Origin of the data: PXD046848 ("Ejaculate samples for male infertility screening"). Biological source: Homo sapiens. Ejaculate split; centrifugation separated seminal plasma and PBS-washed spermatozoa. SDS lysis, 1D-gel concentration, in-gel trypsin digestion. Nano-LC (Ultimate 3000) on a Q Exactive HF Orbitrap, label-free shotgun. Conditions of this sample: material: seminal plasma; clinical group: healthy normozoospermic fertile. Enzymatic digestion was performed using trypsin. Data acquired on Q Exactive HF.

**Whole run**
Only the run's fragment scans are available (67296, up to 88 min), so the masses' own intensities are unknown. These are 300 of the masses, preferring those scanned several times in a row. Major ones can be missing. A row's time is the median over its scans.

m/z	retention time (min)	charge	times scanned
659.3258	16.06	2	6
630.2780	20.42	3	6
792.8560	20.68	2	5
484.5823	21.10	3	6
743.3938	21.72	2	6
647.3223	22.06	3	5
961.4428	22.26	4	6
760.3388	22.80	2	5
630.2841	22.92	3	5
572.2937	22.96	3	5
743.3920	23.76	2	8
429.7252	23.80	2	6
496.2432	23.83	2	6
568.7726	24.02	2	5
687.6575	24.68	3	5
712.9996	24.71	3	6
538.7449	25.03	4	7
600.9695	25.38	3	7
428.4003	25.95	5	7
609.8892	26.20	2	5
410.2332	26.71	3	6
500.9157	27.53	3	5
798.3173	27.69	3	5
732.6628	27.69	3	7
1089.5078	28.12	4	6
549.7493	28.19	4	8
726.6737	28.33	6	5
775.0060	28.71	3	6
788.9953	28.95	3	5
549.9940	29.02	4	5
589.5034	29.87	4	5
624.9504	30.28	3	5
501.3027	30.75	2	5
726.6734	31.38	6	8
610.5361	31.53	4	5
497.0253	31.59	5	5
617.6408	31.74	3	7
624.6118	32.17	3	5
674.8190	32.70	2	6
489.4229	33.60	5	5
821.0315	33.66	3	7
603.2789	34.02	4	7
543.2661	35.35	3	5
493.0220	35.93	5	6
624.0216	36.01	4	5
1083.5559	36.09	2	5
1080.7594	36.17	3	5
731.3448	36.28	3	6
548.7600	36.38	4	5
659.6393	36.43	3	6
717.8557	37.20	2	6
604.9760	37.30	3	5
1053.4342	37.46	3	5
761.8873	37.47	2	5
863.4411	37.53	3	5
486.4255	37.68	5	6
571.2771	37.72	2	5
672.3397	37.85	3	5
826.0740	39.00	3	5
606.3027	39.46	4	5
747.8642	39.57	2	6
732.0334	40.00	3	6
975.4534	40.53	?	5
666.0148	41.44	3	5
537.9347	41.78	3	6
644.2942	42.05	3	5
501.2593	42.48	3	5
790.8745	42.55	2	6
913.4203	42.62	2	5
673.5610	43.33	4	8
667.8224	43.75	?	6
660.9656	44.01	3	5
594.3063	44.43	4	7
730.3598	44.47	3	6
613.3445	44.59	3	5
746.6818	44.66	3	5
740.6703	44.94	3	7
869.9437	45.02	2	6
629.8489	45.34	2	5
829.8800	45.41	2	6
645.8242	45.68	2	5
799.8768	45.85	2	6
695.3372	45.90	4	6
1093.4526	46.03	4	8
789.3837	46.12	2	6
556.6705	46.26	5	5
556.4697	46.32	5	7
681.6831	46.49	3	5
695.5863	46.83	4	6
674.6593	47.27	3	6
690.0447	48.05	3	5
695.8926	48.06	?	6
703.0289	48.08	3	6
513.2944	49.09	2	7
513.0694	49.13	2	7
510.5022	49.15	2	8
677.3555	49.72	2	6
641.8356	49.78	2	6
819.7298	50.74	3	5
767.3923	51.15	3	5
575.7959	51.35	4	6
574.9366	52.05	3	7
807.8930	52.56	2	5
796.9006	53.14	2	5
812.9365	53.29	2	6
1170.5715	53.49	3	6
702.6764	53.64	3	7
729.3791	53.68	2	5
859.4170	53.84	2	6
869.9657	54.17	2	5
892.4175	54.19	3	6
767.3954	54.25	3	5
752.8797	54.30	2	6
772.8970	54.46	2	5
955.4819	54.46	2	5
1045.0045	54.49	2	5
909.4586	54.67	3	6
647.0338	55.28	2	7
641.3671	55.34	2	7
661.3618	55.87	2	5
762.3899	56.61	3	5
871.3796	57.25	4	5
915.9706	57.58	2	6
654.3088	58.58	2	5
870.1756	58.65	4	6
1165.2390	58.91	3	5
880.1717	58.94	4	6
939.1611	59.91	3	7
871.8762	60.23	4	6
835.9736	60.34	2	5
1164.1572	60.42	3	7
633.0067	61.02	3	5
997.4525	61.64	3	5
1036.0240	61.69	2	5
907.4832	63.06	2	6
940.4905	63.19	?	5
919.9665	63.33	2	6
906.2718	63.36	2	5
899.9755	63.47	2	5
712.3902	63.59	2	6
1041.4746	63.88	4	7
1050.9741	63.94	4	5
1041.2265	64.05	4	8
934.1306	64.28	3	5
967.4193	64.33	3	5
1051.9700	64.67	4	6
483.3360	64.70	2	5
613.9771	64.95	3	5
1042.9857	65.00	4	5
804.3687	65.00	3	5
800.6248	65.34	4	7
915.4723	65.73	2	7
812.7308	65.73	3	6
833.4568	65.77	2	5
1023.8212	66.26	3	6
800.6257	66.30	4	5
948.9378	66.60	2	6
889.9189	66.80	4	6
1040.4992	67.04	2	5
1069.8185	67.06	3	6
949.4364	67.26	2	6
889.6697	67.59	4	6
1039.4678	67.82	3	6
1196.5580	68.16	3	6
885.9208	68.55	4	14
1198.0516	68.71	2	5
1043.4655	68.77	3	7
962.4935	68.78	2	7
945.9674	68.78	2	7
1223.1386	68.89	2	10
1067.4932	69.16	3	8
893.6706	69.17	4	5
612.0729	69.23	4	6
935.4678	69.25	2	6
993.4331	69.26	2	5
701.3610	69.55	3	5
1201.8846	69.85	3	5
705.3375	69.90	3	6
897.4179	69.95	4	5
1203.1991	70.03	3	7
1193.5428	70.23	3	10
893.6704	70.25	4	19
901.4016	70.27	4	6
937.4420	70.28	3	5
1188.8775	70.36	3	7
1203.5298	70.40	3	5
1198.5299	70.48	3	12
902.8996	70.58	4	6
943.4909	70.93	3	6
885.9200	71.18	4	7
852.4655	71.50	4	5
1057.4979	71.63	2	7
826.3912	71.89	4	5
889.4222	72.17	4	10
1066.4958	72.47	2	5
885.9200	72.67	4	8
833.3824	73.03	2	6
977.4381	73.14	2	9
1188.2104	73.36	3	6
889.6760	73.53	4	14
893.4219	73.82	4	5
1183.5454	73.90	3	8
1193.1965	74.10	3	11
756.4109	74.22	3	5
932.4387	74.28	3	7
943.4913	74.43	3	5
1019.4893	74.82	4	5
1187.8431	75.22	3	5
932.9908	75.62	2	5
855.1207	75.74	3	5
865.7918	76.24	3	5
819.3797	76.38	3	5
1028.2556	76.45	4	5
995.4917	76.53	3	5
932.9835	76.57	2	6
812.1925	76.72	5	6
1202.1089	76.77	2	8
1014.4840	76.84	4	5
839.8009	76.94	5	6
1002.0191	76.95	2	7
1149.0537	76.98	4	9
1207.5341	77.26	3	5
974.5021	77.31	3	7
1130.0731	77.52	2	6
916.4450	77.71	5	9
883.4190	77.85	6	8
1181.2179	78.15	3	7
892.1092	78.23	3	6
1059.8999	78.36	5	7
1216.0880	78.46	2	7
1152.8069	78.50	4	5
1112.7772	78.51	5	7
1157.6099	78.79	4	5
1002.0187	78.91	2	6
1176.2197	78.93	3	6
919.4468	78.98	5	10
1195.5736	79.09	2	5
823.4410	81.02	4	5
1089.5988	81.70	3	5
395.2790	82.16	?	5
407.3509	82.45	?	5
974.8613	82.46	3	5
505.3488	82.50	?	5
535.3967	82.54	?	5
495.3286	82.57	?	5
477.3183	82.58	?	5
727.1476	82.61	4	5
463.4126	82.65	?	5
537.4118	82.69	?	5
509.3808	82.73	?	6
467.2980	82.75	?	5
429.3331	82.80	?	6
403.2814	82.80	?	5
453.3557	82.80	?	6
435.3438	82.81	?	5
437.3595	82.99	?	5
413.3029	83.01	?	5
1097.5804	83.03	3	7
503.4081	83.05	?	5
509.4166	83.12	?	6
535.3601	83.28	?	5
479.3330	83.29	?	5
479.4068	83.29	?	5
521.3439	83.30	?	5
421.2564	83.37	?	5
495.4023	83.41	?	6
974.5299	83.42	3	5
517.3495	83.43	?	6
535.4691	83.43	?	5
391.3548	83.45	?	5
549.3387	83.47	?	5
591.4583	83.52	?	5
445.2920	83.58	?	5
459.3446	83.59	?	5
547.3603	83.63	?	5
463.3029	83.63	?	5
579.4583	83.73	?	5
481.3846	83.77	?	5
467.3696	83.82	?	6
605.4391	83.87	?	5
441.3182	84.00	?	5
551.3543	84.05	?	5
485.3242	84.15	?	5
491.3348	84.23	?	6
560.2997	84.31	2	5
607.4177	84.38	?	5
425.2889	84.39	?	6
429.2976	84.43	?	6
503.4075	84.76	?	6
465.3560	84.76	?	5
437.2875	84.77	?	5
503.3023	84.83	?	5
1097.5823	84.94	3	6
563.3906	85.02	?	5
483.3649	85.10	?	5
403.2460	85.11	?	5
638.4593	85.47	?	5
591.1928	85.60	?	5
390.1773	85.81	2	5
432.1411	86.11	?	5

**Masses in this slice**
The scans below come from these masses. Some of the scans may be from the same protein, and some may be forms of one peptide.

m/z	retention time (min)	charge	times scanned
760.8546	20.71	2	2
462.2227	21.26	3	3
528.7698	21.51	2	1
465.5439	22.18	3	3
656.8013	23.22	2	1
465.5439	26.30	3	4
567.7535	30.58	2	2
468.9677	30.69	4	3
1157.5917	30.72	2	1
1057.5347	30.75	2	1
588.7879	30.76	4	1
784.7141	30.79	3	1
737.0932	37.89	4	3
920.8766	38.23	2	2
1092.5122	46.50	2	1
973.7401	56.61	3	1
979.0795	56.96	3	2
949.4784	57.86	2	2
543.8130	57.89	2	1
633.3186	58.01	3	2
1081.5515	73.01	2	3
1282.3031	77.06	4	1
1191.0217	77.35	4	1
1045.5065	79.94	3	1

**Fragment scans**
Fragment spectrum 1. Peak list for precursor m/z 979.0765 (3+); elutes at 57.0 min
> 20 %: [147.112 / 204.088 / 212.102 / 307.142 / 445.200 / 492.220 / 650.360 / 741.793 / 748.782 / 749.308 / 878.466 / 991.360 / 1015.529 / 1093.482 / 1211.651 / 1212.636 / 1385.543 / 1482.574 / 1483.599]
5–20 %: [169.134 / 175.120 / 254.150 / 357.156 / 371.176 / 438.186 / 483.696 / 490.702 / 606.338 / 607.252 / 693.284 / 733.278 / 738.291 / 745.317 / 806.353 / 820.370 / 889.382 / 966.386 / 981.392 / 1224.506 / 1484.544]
Best candidate: C[Carbamidomethyl]PVTYGQC[Carbamidomethyl]LM[Oxidation]LNPPNFC[Carbamidomethyl]EMDGQC[Carbamidomethyl]K [90%]
From: Antileukoproteinase (SLPI, P03973)
Peak annotations: 741.79: y12^2, 492.22: y4, 1482.57: y12, 307.14: y2, 1385.54: y11, 147.11: y1, 806.35: b7, 607.25: y5, 966.39: b8, 357.16: b3, 738.29: y6, 733.28: y12-NH3^2

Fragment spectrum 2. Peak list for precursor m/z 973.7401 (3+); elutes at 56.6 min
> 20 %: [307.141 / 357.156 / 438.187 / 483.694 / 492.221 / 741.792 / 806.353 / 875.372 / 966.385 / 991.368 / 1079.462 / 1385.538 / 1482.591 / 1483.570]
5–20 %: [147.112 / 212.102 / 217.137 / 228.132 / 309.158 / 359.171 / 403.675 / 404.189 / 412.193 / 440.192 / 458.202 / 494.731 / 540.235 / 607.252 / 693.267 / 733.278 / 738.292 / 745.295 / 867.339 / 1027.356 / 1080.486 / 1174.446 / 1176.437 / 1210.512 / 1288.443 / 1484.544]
Relative to scan 1, this peptide measures about 16.01 Da lighter. Shared peaks include scan 1's y1, y2, y4, y5, y6, y11, y12 and y12^2.
Best candidate: C[Carbamidomethyl]PVTYGQC[Carbamidomethyl]LMLNPPNFC[Carbamidomethyl]EMDGQC[Carbamidomethyl]K [99%]
From: Antileukoproteinase (SLPI, P03973)
Peak annotations: 741.79: y12^2, 1482.59: y12, 966.39: b8, 492.22: y4, 1079.46: b9, 1385.54: y11, 307.14: y2, 357.16: b3, 806.35: b7, 212.10: internal NP, 693.27: y11^2, 607.25: y5, 1027.36: y8, 1210.51: b10, 147.11: y1, 738.29: y6, 1174.45: y9, 309.16: internal NPP, 458.20: b4, 745.30: internal PPNFC[Carbamidomethyl]E, 867.34: y7, 440.19: b4-H2O, 359.17: internal PNF, 733.28: y12-NH3^2, 228.13: internal LN

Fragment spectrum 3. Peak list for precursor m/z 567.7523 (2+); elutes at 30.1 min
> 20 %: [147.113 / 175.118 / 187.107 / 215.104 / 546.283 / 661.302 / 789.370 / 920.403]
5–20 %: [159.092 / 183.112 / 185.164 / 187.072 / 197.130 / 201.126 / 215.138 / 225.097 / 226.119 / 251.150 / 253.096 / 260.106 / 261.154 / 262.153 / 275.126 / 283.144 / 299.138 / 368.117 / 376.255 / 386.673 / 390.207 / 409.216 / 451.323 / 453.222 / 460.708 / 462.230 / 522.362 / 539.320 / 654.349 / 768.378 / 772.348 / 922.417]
Best candidate: DVMQDHFSR [99%]
From: Clusterin (CLU, P10909)
Peak annotations: 187.11: a2, 546.28: y4, 215.10: b2, 920.40: y7, 661.30: y5, 789.37: y6, 175.12: y1, 386.67: y6-NH3^2, 409.22: y3, 262.15: y2, 460.71: y7^2, 253.10: internal DH, 772.35: y6-NH3, 225.10: internal DH-CO, 260.11: internal MQ

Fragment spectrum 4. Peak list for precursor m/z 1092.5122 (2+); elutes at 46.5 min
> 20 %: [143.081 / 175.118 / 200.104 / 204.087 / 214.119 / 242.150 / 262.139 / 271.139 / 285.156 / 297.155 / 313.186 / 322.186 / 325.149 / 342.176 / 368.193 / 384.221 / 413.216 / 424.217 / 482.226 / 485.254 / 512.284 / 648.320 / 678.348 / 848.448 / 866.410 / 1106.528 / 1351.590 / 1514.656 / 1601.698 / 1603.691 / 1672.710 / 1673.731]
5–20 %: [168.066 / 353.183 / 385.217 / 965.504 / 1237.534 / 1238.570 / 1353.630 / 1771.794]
Best candidate: AAQAAVASYNMGSNSIYYFR [99%]
From: Cystatin-M (CST6, Q15828)
Peak annotations: 271.14: b3, 413.22: b5, 342.18: b4, 1106.53: y9, 1672.71: y14, 1601.70: y13, 1351.59: y11, 648.32: y4, 485.25: y3, 200.10: internal AQ, 512.28: b6, 1514.66: y12, 242.15: internal AAV, 325.15: b4-NH3, 313.19: internal AAVA, 175.12: y1, 143.08: b2, 322.19: y2, 1771.79: y15, 385.22: a5

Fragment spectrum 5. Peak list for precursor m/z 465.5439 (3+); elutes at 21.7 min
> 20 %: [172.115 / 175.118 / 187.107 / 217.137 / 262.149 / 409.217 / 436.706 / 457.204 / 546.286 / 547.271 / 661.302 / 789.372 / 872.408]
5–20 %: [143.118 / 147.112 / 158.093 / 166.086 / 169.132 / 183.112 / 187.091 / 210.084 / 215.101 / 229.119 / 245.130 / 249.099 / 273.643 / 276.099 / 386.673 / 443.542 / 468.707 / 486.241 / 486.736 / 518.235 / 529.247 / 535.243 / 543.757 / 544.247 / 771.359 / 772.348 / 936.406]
Compared with scan 3, this peptide measures about 260.12 Da heavier. Shared peaks include scan 3's y1, y2, y3, y4, y5 and y6.
Best candidate: MLDVM[Oxidation]QDHFSR [99%]
From: Clusterin (CLU, P10909)
Peak annotations: 217.14: a2, 546.29: y4, 187.11: internal DV-CO, 409.22: y3, 661.30: y5, 175.12: y1, 262.15: y2, 789.37: y6, 229.12: internal LD, 273.64: y4^2, 468.71: y7^2, 215.10: internal DV, 386.67: y6-NH3^2, 518.24: y8^2, 529.25: y4-NH3, 771.36: y6-H2O, 936.41: y7, 158.09: y1-NH3, 245.13: b2, 276.10: internal M[Oxidation]Q

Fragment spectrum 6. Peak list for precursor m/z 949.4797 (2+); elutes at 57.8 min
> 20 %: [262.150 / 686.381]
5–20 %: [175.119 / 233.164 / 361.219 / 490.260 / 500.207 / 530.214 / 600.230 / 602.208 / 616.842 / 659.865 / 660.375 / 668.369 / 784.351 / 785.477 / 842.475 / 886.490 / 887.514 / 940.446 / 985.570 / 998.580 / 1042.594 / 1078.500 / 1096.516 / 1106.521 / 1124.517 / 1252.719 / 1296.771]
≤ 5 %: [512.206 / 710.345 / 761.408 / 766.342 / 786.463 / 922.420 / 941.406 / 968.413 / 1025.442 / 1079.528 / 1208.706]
Best candidate: LFDSDPITVTVPVEVSR + an aluminium ion in place of three protons (+23.958 Da) (site open) [90%]
From: Clusterin (CLU, P10909)
Peak annotations: 686.38: y6, 262.15: y2, 886.49: y8, 361.22: y3, 602.21: b5, 175.12: y1, 490.26: y4, 1296.77: y12, 668.37: y6-H2O, 985.57: y9, 233.16: a2

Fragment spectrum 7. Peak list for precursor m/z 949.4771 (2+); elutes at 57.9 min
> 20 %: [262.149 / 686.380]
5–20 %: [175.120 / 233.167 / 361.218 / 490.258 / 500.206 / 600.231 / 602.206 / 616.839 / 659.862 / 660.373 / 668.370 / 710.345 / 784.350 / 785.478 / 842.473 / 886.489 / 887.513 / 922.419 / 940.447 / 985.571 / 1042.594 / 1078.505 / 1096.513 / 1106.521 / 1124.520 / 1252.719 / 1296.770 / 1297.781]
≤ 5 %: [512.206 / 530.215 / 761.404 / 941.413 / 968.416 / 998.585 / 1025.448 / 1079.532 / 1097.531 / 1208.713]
The same precursor as scan 6 and at about the same time. Shared peaks include that scan's y1, y2, y3, y4, y6, y8, y9 and y12.
Best candidate: LFDSDPITVTVPVEVSR + an aluminium ion in place of three protons (+23.958 Da) (site open) [90%]
From: Clusterin (CLU, P10909)
Peak annotations: 686.38: y6, 262.15: y2, 886.49: y8, 361.22: y3, 602.21: b5, 490.26: y4, 175.12: y1, 668.37: y6-H2O, 1297.78: y12 isotope, 1296.77: y12, 985.57: y9, 233.17: a2

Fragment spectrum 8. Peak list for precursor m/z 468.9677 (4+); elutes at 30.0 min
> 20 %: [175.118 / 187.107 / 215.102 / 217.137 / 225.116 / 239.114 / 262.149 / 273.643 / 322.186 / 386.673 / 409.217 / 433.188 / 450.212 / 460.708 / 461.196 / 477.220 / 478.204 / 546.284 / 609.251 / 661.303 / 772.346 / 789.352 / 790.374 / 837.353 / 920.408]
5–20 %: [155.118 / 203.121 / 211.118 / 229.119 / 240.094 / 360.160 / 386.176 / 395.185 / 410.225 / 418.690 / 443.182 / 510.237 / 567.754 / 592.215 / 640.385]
Relative to scan 3, this peptide measures about 738.35 Da heavier. Shared peaks include that scan's y1, y2, y3, y4, y5, y6, y7 and y7^2.
Best candidate: QQTHMLDVMQDHFSR [99%]
From: Clusterin (CLU, P10909)
Peak annotations: 546.28: y4, 478.20: b4-NH3, 661.30: y5, 789.35: y6, 409.22: y3, 187.11: internal DV-CO, 239.11: b2-H2O, 460.71: y7^2, 920.41: y7, 477.22: b4-H2O, 837.35: b7-NH3, 609.25: b5-NH3, 386.67: y6-NH3^2, 262.15: y2, 273.64: y4^2, 175.12: y1, 772.35: y6-NH3, 215.10: internal DV, 386.18: y6-H2O^2, 418.69: b7-H2O^2, 510.24: y8^2, 567.75: y9^2, 229.12: internal LD, 360.16: internal MLD, 240.09: b2-NH3, 395.19: y6^2

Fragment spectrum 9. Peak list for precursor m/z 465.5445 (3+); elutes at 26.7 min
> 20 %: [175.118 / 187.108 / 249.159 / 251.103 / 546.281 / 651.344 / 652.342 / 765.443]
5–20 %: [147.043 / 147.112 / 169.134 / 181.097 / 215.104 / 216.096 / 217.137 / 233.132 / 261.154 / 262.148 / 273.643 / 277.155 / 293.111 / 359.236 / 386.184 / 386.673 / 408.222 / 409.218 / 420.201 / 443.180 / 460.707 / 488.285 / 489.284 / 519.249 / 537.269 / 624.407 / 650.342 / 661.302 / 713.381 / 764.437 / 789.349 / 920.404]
Same precursor as scan 5, but 5 min later. A modification may sit on another residue here, which would move the fragments between the two sites. Shared peaks include scan 5's y1, y2, y3, y4, y4^2 and y5.
Best candidate: M[Oxidation]LDVMQDHFSR [95%]
From: Clusterin (CLU, P10909)
Peak annotations: 175.12: y1, 546.28: y4, 409.22: y3, 233.13: a2, 661.30: y5, 789.35: y6, 920.40: y7, 262.15: y2, 460.71: y7^2, 386.18: y6-H2O^2, 386.67: y6-NH3^2, 273.64: y4^2

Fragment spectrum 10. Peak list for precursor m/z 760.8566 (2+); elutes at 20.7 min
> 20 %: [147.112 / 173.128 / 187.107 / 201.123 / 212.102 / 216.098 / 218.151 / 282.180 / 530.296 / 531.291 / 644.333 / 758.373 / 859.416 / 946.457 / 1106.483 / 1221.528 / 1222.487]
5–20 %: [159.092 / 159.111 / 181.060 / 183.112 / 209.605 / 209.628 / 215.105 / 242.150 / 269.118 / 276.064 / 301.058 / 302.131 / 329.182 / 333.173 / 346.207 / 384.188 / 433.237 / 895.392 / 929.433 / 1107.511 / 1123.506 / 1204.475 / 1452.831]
Best candidate: LSVDC[Carbamidomethyl]STNNPSQAK [99%]
From: Clusterin (CLU, P10909)
Peak annotations: 530.30: y5, 216.10: internal TN, 218.15: y2, 946.46: y9, 201.12: b2, 1221.53: y11, 1106.48: y10, 859.42: y8, 173.13: a2, 212.10: internal NP, 758.37: y7, 644.33: y6, 282.18: b3-H2O, 147.11: y1, 187.11: internal SV, 302.13: internal SVD, 183.11: b2-H2O, 329.18: y3-NH3, 159.11: internal SV-CO, 276.06: internal DC[Carbamidomethyl], 433.24: y4, 1204.48: y11-NH3, 384.19: internal PSQA, 346.21: y3, 929.43: y9-NH3

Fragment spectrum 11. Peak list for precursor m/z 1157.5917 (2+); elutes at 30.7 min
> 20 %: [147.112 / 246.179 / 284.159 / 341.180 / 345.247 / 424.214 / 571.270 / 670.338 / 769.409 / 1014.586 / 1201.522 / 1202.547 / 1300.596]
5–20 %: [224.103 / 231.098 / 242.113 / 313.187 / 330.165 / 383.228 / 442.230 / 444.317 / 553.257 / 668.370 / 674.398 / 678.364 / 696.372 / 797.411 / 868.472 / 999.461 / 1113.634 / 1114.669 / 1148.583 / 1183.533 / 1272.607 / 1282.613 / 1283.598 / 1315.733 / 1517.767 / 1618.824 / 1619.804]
Best candidate: VTTVASHTSDSDVPSGVTEVVVK [90%]
From: Clusterin (CLU, P10909)
Peak annotations: 1300.60: b13, 1014.59: y10, 1201.52: b12, 246.18: y2, 284.16: b3-H2O, 571.27: internal PSGVTE, 345.25: y3, 341.18: internal VPSG, 147.11: y1, 1113.63: y11, 999.46: b10, 444.32: y4, 1282.61: b13-H2O, 797.41: b8, 674.40: y6, 442.23: internal PSGVT, 330.17: internal VTE, 1618.82: y16, 231.10: internal TE, 678.36: b7-H2O, 696.37: b7, 1315.73: y13, 1517.77: y15, 1148.58: p-H2O^2, 242.11: internal PSG, 668.37: a7, 1183.53: b12-H2O, 383.23: b4-H2O, 1272.61: a13, 224.10: internal PSG-H2O

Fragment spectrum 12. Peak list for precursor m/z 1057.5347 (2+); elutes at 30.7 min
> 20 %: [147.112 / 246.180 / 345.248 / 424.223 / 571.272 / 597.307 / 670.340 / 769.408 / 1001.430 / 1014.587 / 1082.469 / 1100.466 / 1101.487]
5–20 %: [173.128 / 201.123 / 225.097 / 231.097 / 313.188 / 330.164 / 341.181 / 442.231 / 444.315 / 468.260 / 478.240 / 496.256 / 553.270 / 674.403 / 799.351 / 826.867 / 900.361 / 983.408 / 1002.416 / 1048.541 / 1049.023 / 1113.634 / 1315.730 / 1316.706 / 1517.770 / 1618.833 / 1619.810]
Compared with scan 11, the neutral mass is about 200.11 Da lighter. Recurring here: that scan's y3, y4, y6, y10, y11, y13, y15 and y16. Moved by the same mass: scan 11's b7 to 496.26 (b5 here), b8 to 597.31 (b6 here), b10 to 799.35 (b8 here), b12 to 1001.43 (b10 here), b13 to 1100.47 (b11 here).
Best candidate: TVASHTSDSDVPSGVTEVVVK [99%]
From: Clusterin (CLU, P10909)
Peak annotations: 1100.47: b11, 1014.59: y10, 1001.43: b10, 246.18: y2, 345.25: y3, 147.11: y1, 1082.47: b11-H2O, 571.27: internal PSGVTE, 597.31: b6, 341.18: b4-H2O, 444.32: y4, 496.26: b5, 1113.63: y11, 1517.77: y15, 1618.83: y16, 478.24: b5-H2O, 674.40: y6, 201.12: b2, 799.35: b8, 1048.54: p-H2O^2, 1049.02: p-NH3^2, 983.41: b10-H2O, 1315.73: y13, 330.16: internal VTE, 173.13: a2, 826.87: b17-H2O^2, 231.10: internal TE, 442.23: internal PSGVT, 225.10: internal SH

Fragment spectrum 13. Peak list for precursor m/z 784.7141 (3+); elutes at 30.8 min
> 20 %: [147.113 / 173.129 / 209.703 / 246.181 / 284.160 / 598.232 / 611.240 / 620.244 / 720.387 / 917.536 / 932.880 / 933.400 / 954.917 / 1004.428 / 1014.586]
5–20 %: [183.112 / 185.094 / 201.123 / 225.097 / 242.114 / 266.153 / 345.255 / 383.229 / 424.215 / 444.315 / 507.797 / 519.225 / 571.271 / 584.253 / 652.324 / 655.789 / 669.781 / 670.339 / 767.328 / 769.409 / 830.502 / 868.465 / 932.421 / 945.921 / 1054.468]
Best candidate: VTTVASHTSDSDVPSGVTEVVVK + a calcium ion in place of two protons (+37.947 Da) (site open) [40%]
From: Clusterin (CLU, P10909), if the peptide is right
Peak annotations: 620.24: b12^2, 1014.59: y10, 147.11: y1, 954.92: b19^2, 173.13: y3^2, 246.18: y2, 611.24: b12-H2O^2, 917.54: y9, 284.16: b3-H2O, 1004.43: b20^2, 201.12: b2, 507.80: y10^2, 571.27: internal PSGVTE, 185.09: internal PS, 519.23: b10^2, 830.50: y8, 183.11: b2-H2O, 945.92: b19-H2O^2, 345.26: y3, 669.78: b13^2, 242.11: internal PSG, 225.10: internal SH, 932.42: y18-NH3^2, 444.32: y4, 383.23: b4-H2O

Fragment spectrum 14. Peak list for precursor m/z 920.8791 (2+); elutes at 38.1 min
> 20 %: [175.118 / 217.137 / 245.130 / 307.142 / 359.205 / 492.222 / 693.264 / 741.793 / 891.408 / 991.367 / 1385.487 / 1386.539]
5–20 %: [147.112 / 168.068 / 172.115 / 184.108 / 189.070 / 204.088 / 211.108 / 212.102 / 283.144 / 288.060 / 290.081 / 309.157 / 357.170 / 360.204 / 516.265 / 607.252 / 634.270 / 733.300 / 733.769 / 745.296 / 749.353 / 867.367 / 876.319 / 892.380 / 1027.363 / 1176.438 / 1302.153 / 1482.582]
Relative to scan 2, the neutral mass is about 1078.45 Da lighter. Recurring here: that scan's y1, y2, y4, y5, y8, y11^2, y12 and y12^2.
Best candidate: MLNPPNFC[Carbamidomethyl]EMDGQC[Carbamidomethyl]K [99%]
From: Antileukoproteinase (SLPI, P03973)
Peak annotations: 741.79: y12^2, 217.14: a2, 307.14: y2, 492.22: y4, 245.13: b2, 693.26: y11^2, 212.10: internal NP, 147.11: y1, 1482.58: y12, 1027.36: y8, 745.30: internal PPNFC[Carbamidomethyl]E, 309.16: internal NPP, 607.25: y5, 290.08: internal C[Carbamidomethyl]E, 184.11: internal NP-CO

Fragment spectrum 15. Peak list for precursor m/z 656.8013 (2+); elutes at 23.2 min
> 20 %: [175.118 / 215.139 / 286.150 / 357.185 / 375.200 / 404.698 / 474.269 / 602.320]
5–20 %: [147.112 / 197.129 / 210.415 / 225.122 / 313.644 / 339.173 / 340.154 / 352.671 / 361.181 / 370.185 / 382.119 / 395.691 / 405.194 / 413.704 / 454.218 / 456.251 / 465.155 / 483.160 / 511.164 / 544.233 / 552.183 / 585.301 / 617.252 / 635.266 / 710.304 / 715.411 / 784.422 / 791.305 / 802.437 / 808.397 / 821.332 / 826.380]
Best candidate: ELDESLQVAER, carrying an aluminium ion in place of three protons (+23.958 Da) at an undetermined site [90%]
From: Clusterin (CLU, P10909)
Peak annotations: 375.20: y3, 175.12: y1, 474.27: y4, 286.15: y2-H2O, 215.14: a2, 602.32: y5, 357.19: y3-H2O, 585.30: y5-NH3, 802.44: y7, 511.16: b4, 821.33: b7-H2O, 382.12: b3, 784.42: y7-H2O, 715.41: y6, 225.12: b2-H2O, 456.25: y4-H2O

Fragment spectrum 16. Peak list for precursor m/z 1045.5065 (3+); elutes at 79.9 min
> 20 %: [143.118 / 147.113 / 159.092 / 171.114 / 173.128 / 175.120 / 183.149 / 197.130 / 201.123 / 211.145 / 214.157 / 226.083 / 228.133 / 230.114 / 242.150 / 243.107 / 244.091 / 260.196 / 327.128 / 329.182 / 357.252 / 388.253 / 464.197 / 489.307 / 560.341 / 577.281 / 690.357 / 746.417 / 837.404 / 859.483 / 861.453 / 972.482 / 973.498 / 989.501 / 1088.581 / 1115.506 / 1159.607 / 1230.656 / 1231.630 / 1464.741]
Best candidate: GAMGFLLM[Oxidation]YDIANQESFAAVQDWATQIK [99%]
From: Ras-related protein Rab-3D (RAB3D, O95716)
Peak annotations: 989.50: y8, 489.31: y4, 1159.61: y10, 1088.58: y9, 861.45: y7, 147.11: y1, 746.42: y6, 1230.66: y11, 260.20: y2, 560.34: y5, 159.09: imm. W, 972.48: y8-NH3, 690.36: b7, 228.13: internal VQ, 577.28: b6, 464.20: b5, 837.40: b8, 243.11: internal NQ, 171.11: internal AV, 242.15: internal QI, 230.11: internal TQ, 244.09: internal QD, 1464.74: y13, 143.12: internal AV-CO, 1115.51: b10, 214.16: internal QI-CO, 388.25: y3

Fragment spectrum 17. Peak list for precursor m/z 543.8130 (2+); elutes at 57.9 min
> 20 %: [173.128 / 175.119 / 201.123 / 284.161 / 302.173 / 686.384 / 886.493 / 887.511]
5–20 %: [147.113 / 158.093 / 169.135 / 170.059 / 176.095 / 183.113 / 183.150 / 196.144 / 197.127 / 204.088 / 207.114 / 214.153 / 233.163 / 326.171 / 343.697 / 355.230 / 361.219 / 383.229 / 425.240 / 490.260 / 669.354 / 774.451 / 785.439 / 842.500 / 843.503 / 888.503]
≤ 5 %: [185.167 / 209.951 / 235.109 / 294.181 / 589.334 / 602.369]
Relative to scan 7, this peptide measures about 811.33 Da lighter. Shared peaks include scan 7's y1, y3, y4, y6 and y8.
Best candidate: TVTVPVEVSR [99%]
From: Clusterin (CLU, P10909)
Peak annotations: 173.13: a2, 686.38: y6, 886.49: y8, 201.12: b2, 284.16: b3-H2O, 175.12: y1, 302.17: b3, 343.70: y6^2, 197.13: internal VP, 490.26: y4, 361.22: y3, 169.14: internal VP-CO, 326.17: internal PVE, 785.44: y7, 183.11: b2-H2O, 425.24: internal VPVE, 669.35: y6-NH3, 383.23: b4-H2O, 158.09: y1-NH3, 589.33: y5

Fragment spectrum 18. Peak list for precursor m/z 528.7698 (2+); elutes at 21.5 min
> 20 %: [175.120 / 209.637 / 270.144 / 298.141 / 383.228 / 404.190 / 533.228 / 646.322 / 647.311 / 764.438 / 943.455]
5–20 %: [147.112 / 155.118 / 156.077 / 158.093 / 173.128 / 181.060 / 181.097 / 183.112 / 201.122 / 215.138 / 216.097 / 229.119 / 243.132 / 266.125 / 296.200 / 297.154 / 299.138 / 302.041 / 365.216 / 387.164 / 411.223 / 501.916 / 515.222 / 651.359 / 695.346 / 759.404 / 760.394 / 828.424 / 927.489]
Best candidate: IDS[Dehydrated]LLENDR [90%]
From: Clusterin (CLU, P10909)
Peak annotations: 646.32: y5, 175.12: y1, 383.23: a4, 533.23: y4, 943.46: y8, 270.14: a3, 298.14: b3, 404.19: y3, 515.22: y4-H2O, 387.16: y3-NH3, 759.40: y6, 296.20: internal S[Dehydrated]LL, 229.12: b2, 828.42: y7, 158.09: y1-NH3, 201.12: a2, 183.11: internal S[Dehydrated]L, 155.12: internal S[Dehydrated]L-CO, 411.22: b4

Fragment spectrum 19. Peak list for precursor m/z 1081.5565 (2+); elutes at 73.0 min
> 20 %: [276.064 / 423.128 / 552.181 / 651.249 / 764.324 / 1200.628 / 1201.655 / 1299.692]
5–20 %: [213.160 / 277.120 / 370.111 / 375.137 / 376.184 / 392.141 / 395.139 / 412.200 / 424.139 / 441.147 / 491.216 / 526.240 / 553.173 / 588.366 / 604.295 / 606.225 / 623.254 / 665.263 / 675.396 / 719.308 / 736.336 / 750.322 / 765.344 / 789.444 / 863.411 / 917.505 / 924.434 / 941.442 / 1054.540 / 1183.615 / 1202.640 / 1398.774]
Best candidate: C[Carbamidomethyl]DFEVLVVPWQNSSQLLK [99%]
From: Cystatin-M (CST6, Q15828)
Peak annotations: 1200.63: y10, 276.06: b2, 552.18: b4, 1299.69: y11, 651.25: b5, 423.13: b3, 764.32: b6, 491.22: internal DFEV, 376.18: internal FEV, 392.14: internal DFE, 1398.77: y12, 863.41: b7, 789.44: y7, 1183.62: y10-NH3, 395.14: a3, 588.37: y5, 917.51: y8, 526.24: internal PWQN, 675.40: y6, 213.16: internal VL, 736.34: a6

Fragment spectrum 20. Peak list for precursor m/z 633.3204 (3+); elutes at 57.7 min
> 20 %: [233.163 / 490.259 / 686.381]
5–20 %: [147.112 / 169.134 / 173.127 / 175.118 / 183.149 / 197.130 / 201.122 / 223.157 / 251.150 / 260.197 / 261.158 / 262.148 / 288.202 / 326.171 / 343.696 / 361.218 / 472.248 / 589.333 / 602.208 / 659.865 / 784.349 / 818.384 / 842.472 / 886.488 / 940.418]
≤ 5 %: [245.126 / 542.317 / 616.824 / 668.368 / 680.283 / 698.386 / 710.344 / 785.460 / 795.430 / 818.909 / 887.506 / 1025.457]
Same neutral mass as scan 7, in a different charge state and at about the same time. The peaks in common include that scan's b5, y1, y2, y3, y4, y6 and y8.
Best candidate: LFDSDPITVTVPVEVSR with an aluminium ion in place of three protons (+23.958 Da); the site is not settled [90%]
From: Clusterin (CLU, P10909)
Peak annotations: 686.38: y6, 233.16: a2, 490.26: y4, 343.70: y6^2, 169.13: internal VP-CO, 589.33: y5, 175.12: y1, 361.22: y3, 262.15: y2, 197.13: internal VP, 886.49: y8, 261.16: b2, 602.21: b5, 173.13: internal TV-CO, 326.17: internal PVE, 201.12: internal TV, 472.25: y4-H2O, 668.37: y6-H2O, 785.46: y7, 245.13: y2-NH3

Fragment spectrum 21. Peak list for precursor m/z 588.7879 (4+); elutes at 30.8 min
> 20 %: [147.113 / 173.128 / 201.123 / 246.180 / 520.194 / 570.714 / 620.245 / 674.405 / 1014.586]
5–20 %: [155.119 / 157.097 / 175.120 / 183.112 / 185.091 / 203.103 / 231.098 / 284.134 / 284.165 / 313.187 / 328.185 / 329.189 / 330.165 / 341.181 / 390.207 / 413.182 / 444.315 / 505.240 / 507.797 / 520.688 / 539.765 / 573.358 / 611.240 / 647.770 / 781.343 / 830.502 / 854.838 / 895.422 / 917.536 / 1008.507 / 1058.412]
Compared with scan 11, the neutral mass is about 37.95 Da heavier. Shared peaks include scan 11's y1, y2, y4, y6 and y10.
Best candidate: VTTVASHTSDSDVPSGVTEVVVK plus a potassium ion in place of a proton (+37.956 Da), site not determined [90%]
From: Clusterin (CLU, P10909)
Peak annotations: 173.13: y3^2, 147.11: y1, 201.12: b2, 246.18: y2, 674.41: y6, 1014.59: y10, 620.25: b12^2, 917.54: y9, 444.32: y4, 183.11: b2-H2O, 781.34: b16-H2O^2, 830.50: y8, 185.09: internal PS, 329.19: y6-NH3^2, 328.19: internal EVV, 611.24: b12-H2O^2, 507.80: y10^2, 157.10: internal GV, 231.10: internal TE, 573.36: y5, 284.17: b3-H2O, 330.17: internal VTE, 390.21: b8-H2O^2, 203.10: internal TT, 341.18: internal VPSG

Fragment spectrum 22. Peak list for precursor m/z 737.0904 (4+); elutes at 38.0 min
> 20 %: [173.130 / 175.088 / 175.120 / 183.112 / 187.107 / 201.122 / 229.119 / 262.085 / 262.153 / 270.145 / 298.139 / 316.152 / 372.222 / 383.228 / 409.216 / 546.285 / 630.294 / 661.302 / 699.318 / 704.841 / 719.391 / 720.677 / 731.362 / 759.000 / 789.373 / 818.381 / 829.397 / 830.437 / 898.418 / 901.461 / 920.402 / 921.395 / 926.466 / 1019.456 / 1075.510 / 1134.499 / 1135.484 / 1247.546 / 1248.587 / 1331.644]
Best candidate: IDSLLEN[Deamidated]DRQQTHM[Oxidation]LDVMQDHFSR [40%] / IDSLLENDRQQ[Deamidated]THM[Oxidation]LDVMQDHFSR [15%] / IDSLLENDRQ[Deamidated]QTHM[Oxidation]LDVMQDHFSR [15%] / IDSLLENDRQQTHM[Oxidation]LDVMQDHFSR at M+1 [10%]
From: Clusterin (CLU, P10909), if the peptide is right
Peak annotations for the leading candidate: 546.29: y4, 229.12: b2, 316.15: b3, 298.14: b3-H2O, 201.12: a2, 920.40: y7, 175.12: y1, 1019.46: y8, 789.37: y6, 661.30: y5, 1134.50: y9, 699.32: b12-NH3^2, 262.15: y2, 630.29: y15^3, 409.22: y3, 759.00: y18^3

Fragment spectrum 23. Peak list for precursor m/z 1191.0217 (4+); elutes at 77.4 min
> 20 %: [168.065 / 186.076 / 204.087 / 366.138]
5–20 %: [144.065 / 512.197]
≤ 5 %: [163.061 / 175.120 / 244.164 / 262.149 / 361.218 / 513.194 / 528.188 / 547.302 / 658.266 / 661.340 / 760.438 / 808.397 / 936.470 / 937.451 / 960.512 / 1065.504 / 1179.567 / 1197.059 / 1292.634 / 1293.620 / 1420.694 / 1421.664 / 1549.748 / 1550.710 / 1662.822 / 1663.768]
Best candidate: no reliable match

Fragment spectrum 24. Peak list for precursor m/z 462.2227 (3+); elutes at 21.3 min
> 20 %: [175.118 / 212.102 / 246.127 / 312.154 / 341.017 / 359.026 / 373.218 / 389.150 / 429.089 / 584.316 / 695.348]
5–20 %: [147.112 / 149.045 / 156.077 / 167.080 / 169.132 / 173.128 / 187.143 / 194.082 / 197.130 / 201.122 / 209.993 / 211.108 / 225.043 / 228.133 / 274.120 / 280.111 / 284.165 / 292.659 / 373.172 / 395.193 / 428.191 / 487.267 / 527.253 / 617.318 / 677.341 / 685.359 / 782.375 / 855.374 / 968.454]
Best candidate: C[Carbamidomethyl]LDPVDTPNPTR [99%]
From: Antileukoproteinase (SLPI, P03973)
Peak annotations: 175.12: y1, 584.32: y5, 373.22: y3, 246.13: a2, 389.15: b3, 312.15: internal DPV, 487.27: y4, 274.12: b2, 292.66: y5^2, 782.38: y7-H2O, 685.36: y6

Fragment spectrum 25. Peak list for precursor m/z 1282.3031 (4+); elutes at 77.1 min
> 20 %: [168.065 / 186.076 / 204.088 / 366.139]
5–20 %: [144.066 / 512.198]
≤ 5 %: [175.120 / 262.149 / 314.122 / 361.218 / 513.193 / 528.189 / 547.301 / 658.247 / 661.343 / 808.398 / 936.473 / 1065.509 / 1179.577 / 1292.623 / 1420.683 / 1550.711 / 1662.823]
Best candidate: no peptide assigned

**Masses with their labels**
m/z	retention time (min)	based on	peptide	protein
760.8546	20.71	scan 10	LSVDC[Carbamidomethyl]STNNPSQAK	CLU
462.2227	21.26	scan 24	C[Carbamidomethyl]LDPVDTPNPTR	SLPI
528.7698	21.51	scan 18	IDS[Dehydrated]LLENDR	CLU
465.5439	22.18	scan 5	MLDVM[Oxidation]QDHFSR	CLU
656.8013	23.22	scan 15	ELDESLQVAER plus an aluminium ion in place of three protons (+23.958 Da), site not determined	CLU
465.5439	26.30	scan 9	M[Oxidation]LDVMQDHFSR	CLU
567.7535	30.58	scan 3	DVMQDHFSR	CLU
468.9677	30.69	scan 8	QQTHMLDVMQDHFSR	CLU
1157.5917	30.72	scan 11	VTTVASHTSDSDVPSGVTEVVVK	CLU
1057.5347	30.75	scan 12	TVASHTSDSDVPSGVTEVVVK	CLU
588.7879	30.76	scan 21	VTTVASHTSDSDVPSGVTEVVVK + a potassium ion in place of a proton (+37.956 Da) (site open)	CLU
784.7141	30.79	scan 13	VTTVASHTSDSDVPSGVTEVVVK + a calcium ion in place of two protons (+37.947 Da) (site open) (only a guess)	CLU, if the peptide is right
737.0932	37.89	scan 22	IDSLLEN[Deamidated]DRQQTHM[Oxidation]LDVMQDHFSR (only a guess)	CLU, if the peptide is right
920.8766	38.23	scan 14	MLNPPNFC[Carbamidomethyl]EMDGQC[Carbamidomethyl]K	SLPI
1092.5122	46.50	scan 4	AAQAAVASYNMGSNSIYYFR	CST6
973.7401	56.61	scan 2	C[Carbamidomethyl]PVTYGQC[Carbamidomethyl]LMLNPPNFC[Carbamidomethyl]EMDGQC[Carbamidomethyl]K	SLPI
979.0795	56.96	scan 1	C[Carbamidomethyl]PVTYGQC[Carbamidomethyl]LM[Oxidation]LNPPNFC[Carbamidomethyl]EMDGQC[Carbamidomethyl]K	SLPI
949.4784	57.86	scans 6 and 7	LFDSDPITVTVPVEVSR, carrying an aluminium ion in place of three protons (+23.958 Da) at an undetermined site	CLU
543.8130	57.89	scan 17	TVTVPVEVSR	CLU
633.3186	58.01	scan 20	LFDSDPITVTVPVEVSR with an aluminium ion in place of three protons (+23.958 Da); the site is not settled	CLU
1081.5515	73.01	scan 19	C[Carbamidomethyl]DFEVLVVPWQNSSQLLK	CST6
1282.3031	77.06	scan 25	not assigned	-
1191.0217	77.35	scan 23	not assigned	-
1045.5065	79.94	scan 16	GAMGFLLM[Oxidation]YDIANQESFAAVQDWATQIK	RAB3D

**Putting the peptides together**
- Scans 1, 2, 14 and 24: 3 peptides of Antileukoproteinase (SLPI, P03973). These scans cover residues 72-83 and 89-112 of its 132 residues.
- Scans 3, 5, 6, 7, 8, 9, 10, 11, 12, 15, 17, 18, 20 and 21: 10 peptides of Clusterin (CLU, P10909). These scans cover residues 159-182, 309-322, 326-336 and 386-425 of its 449 residues. Scans 13 and 22 may belong here too.
- Scans 4 and 19: 2 peptides of Cystatin-M (CST6, Q15828). These scans cover residues 51-70 and 126-143 of its 149 residues.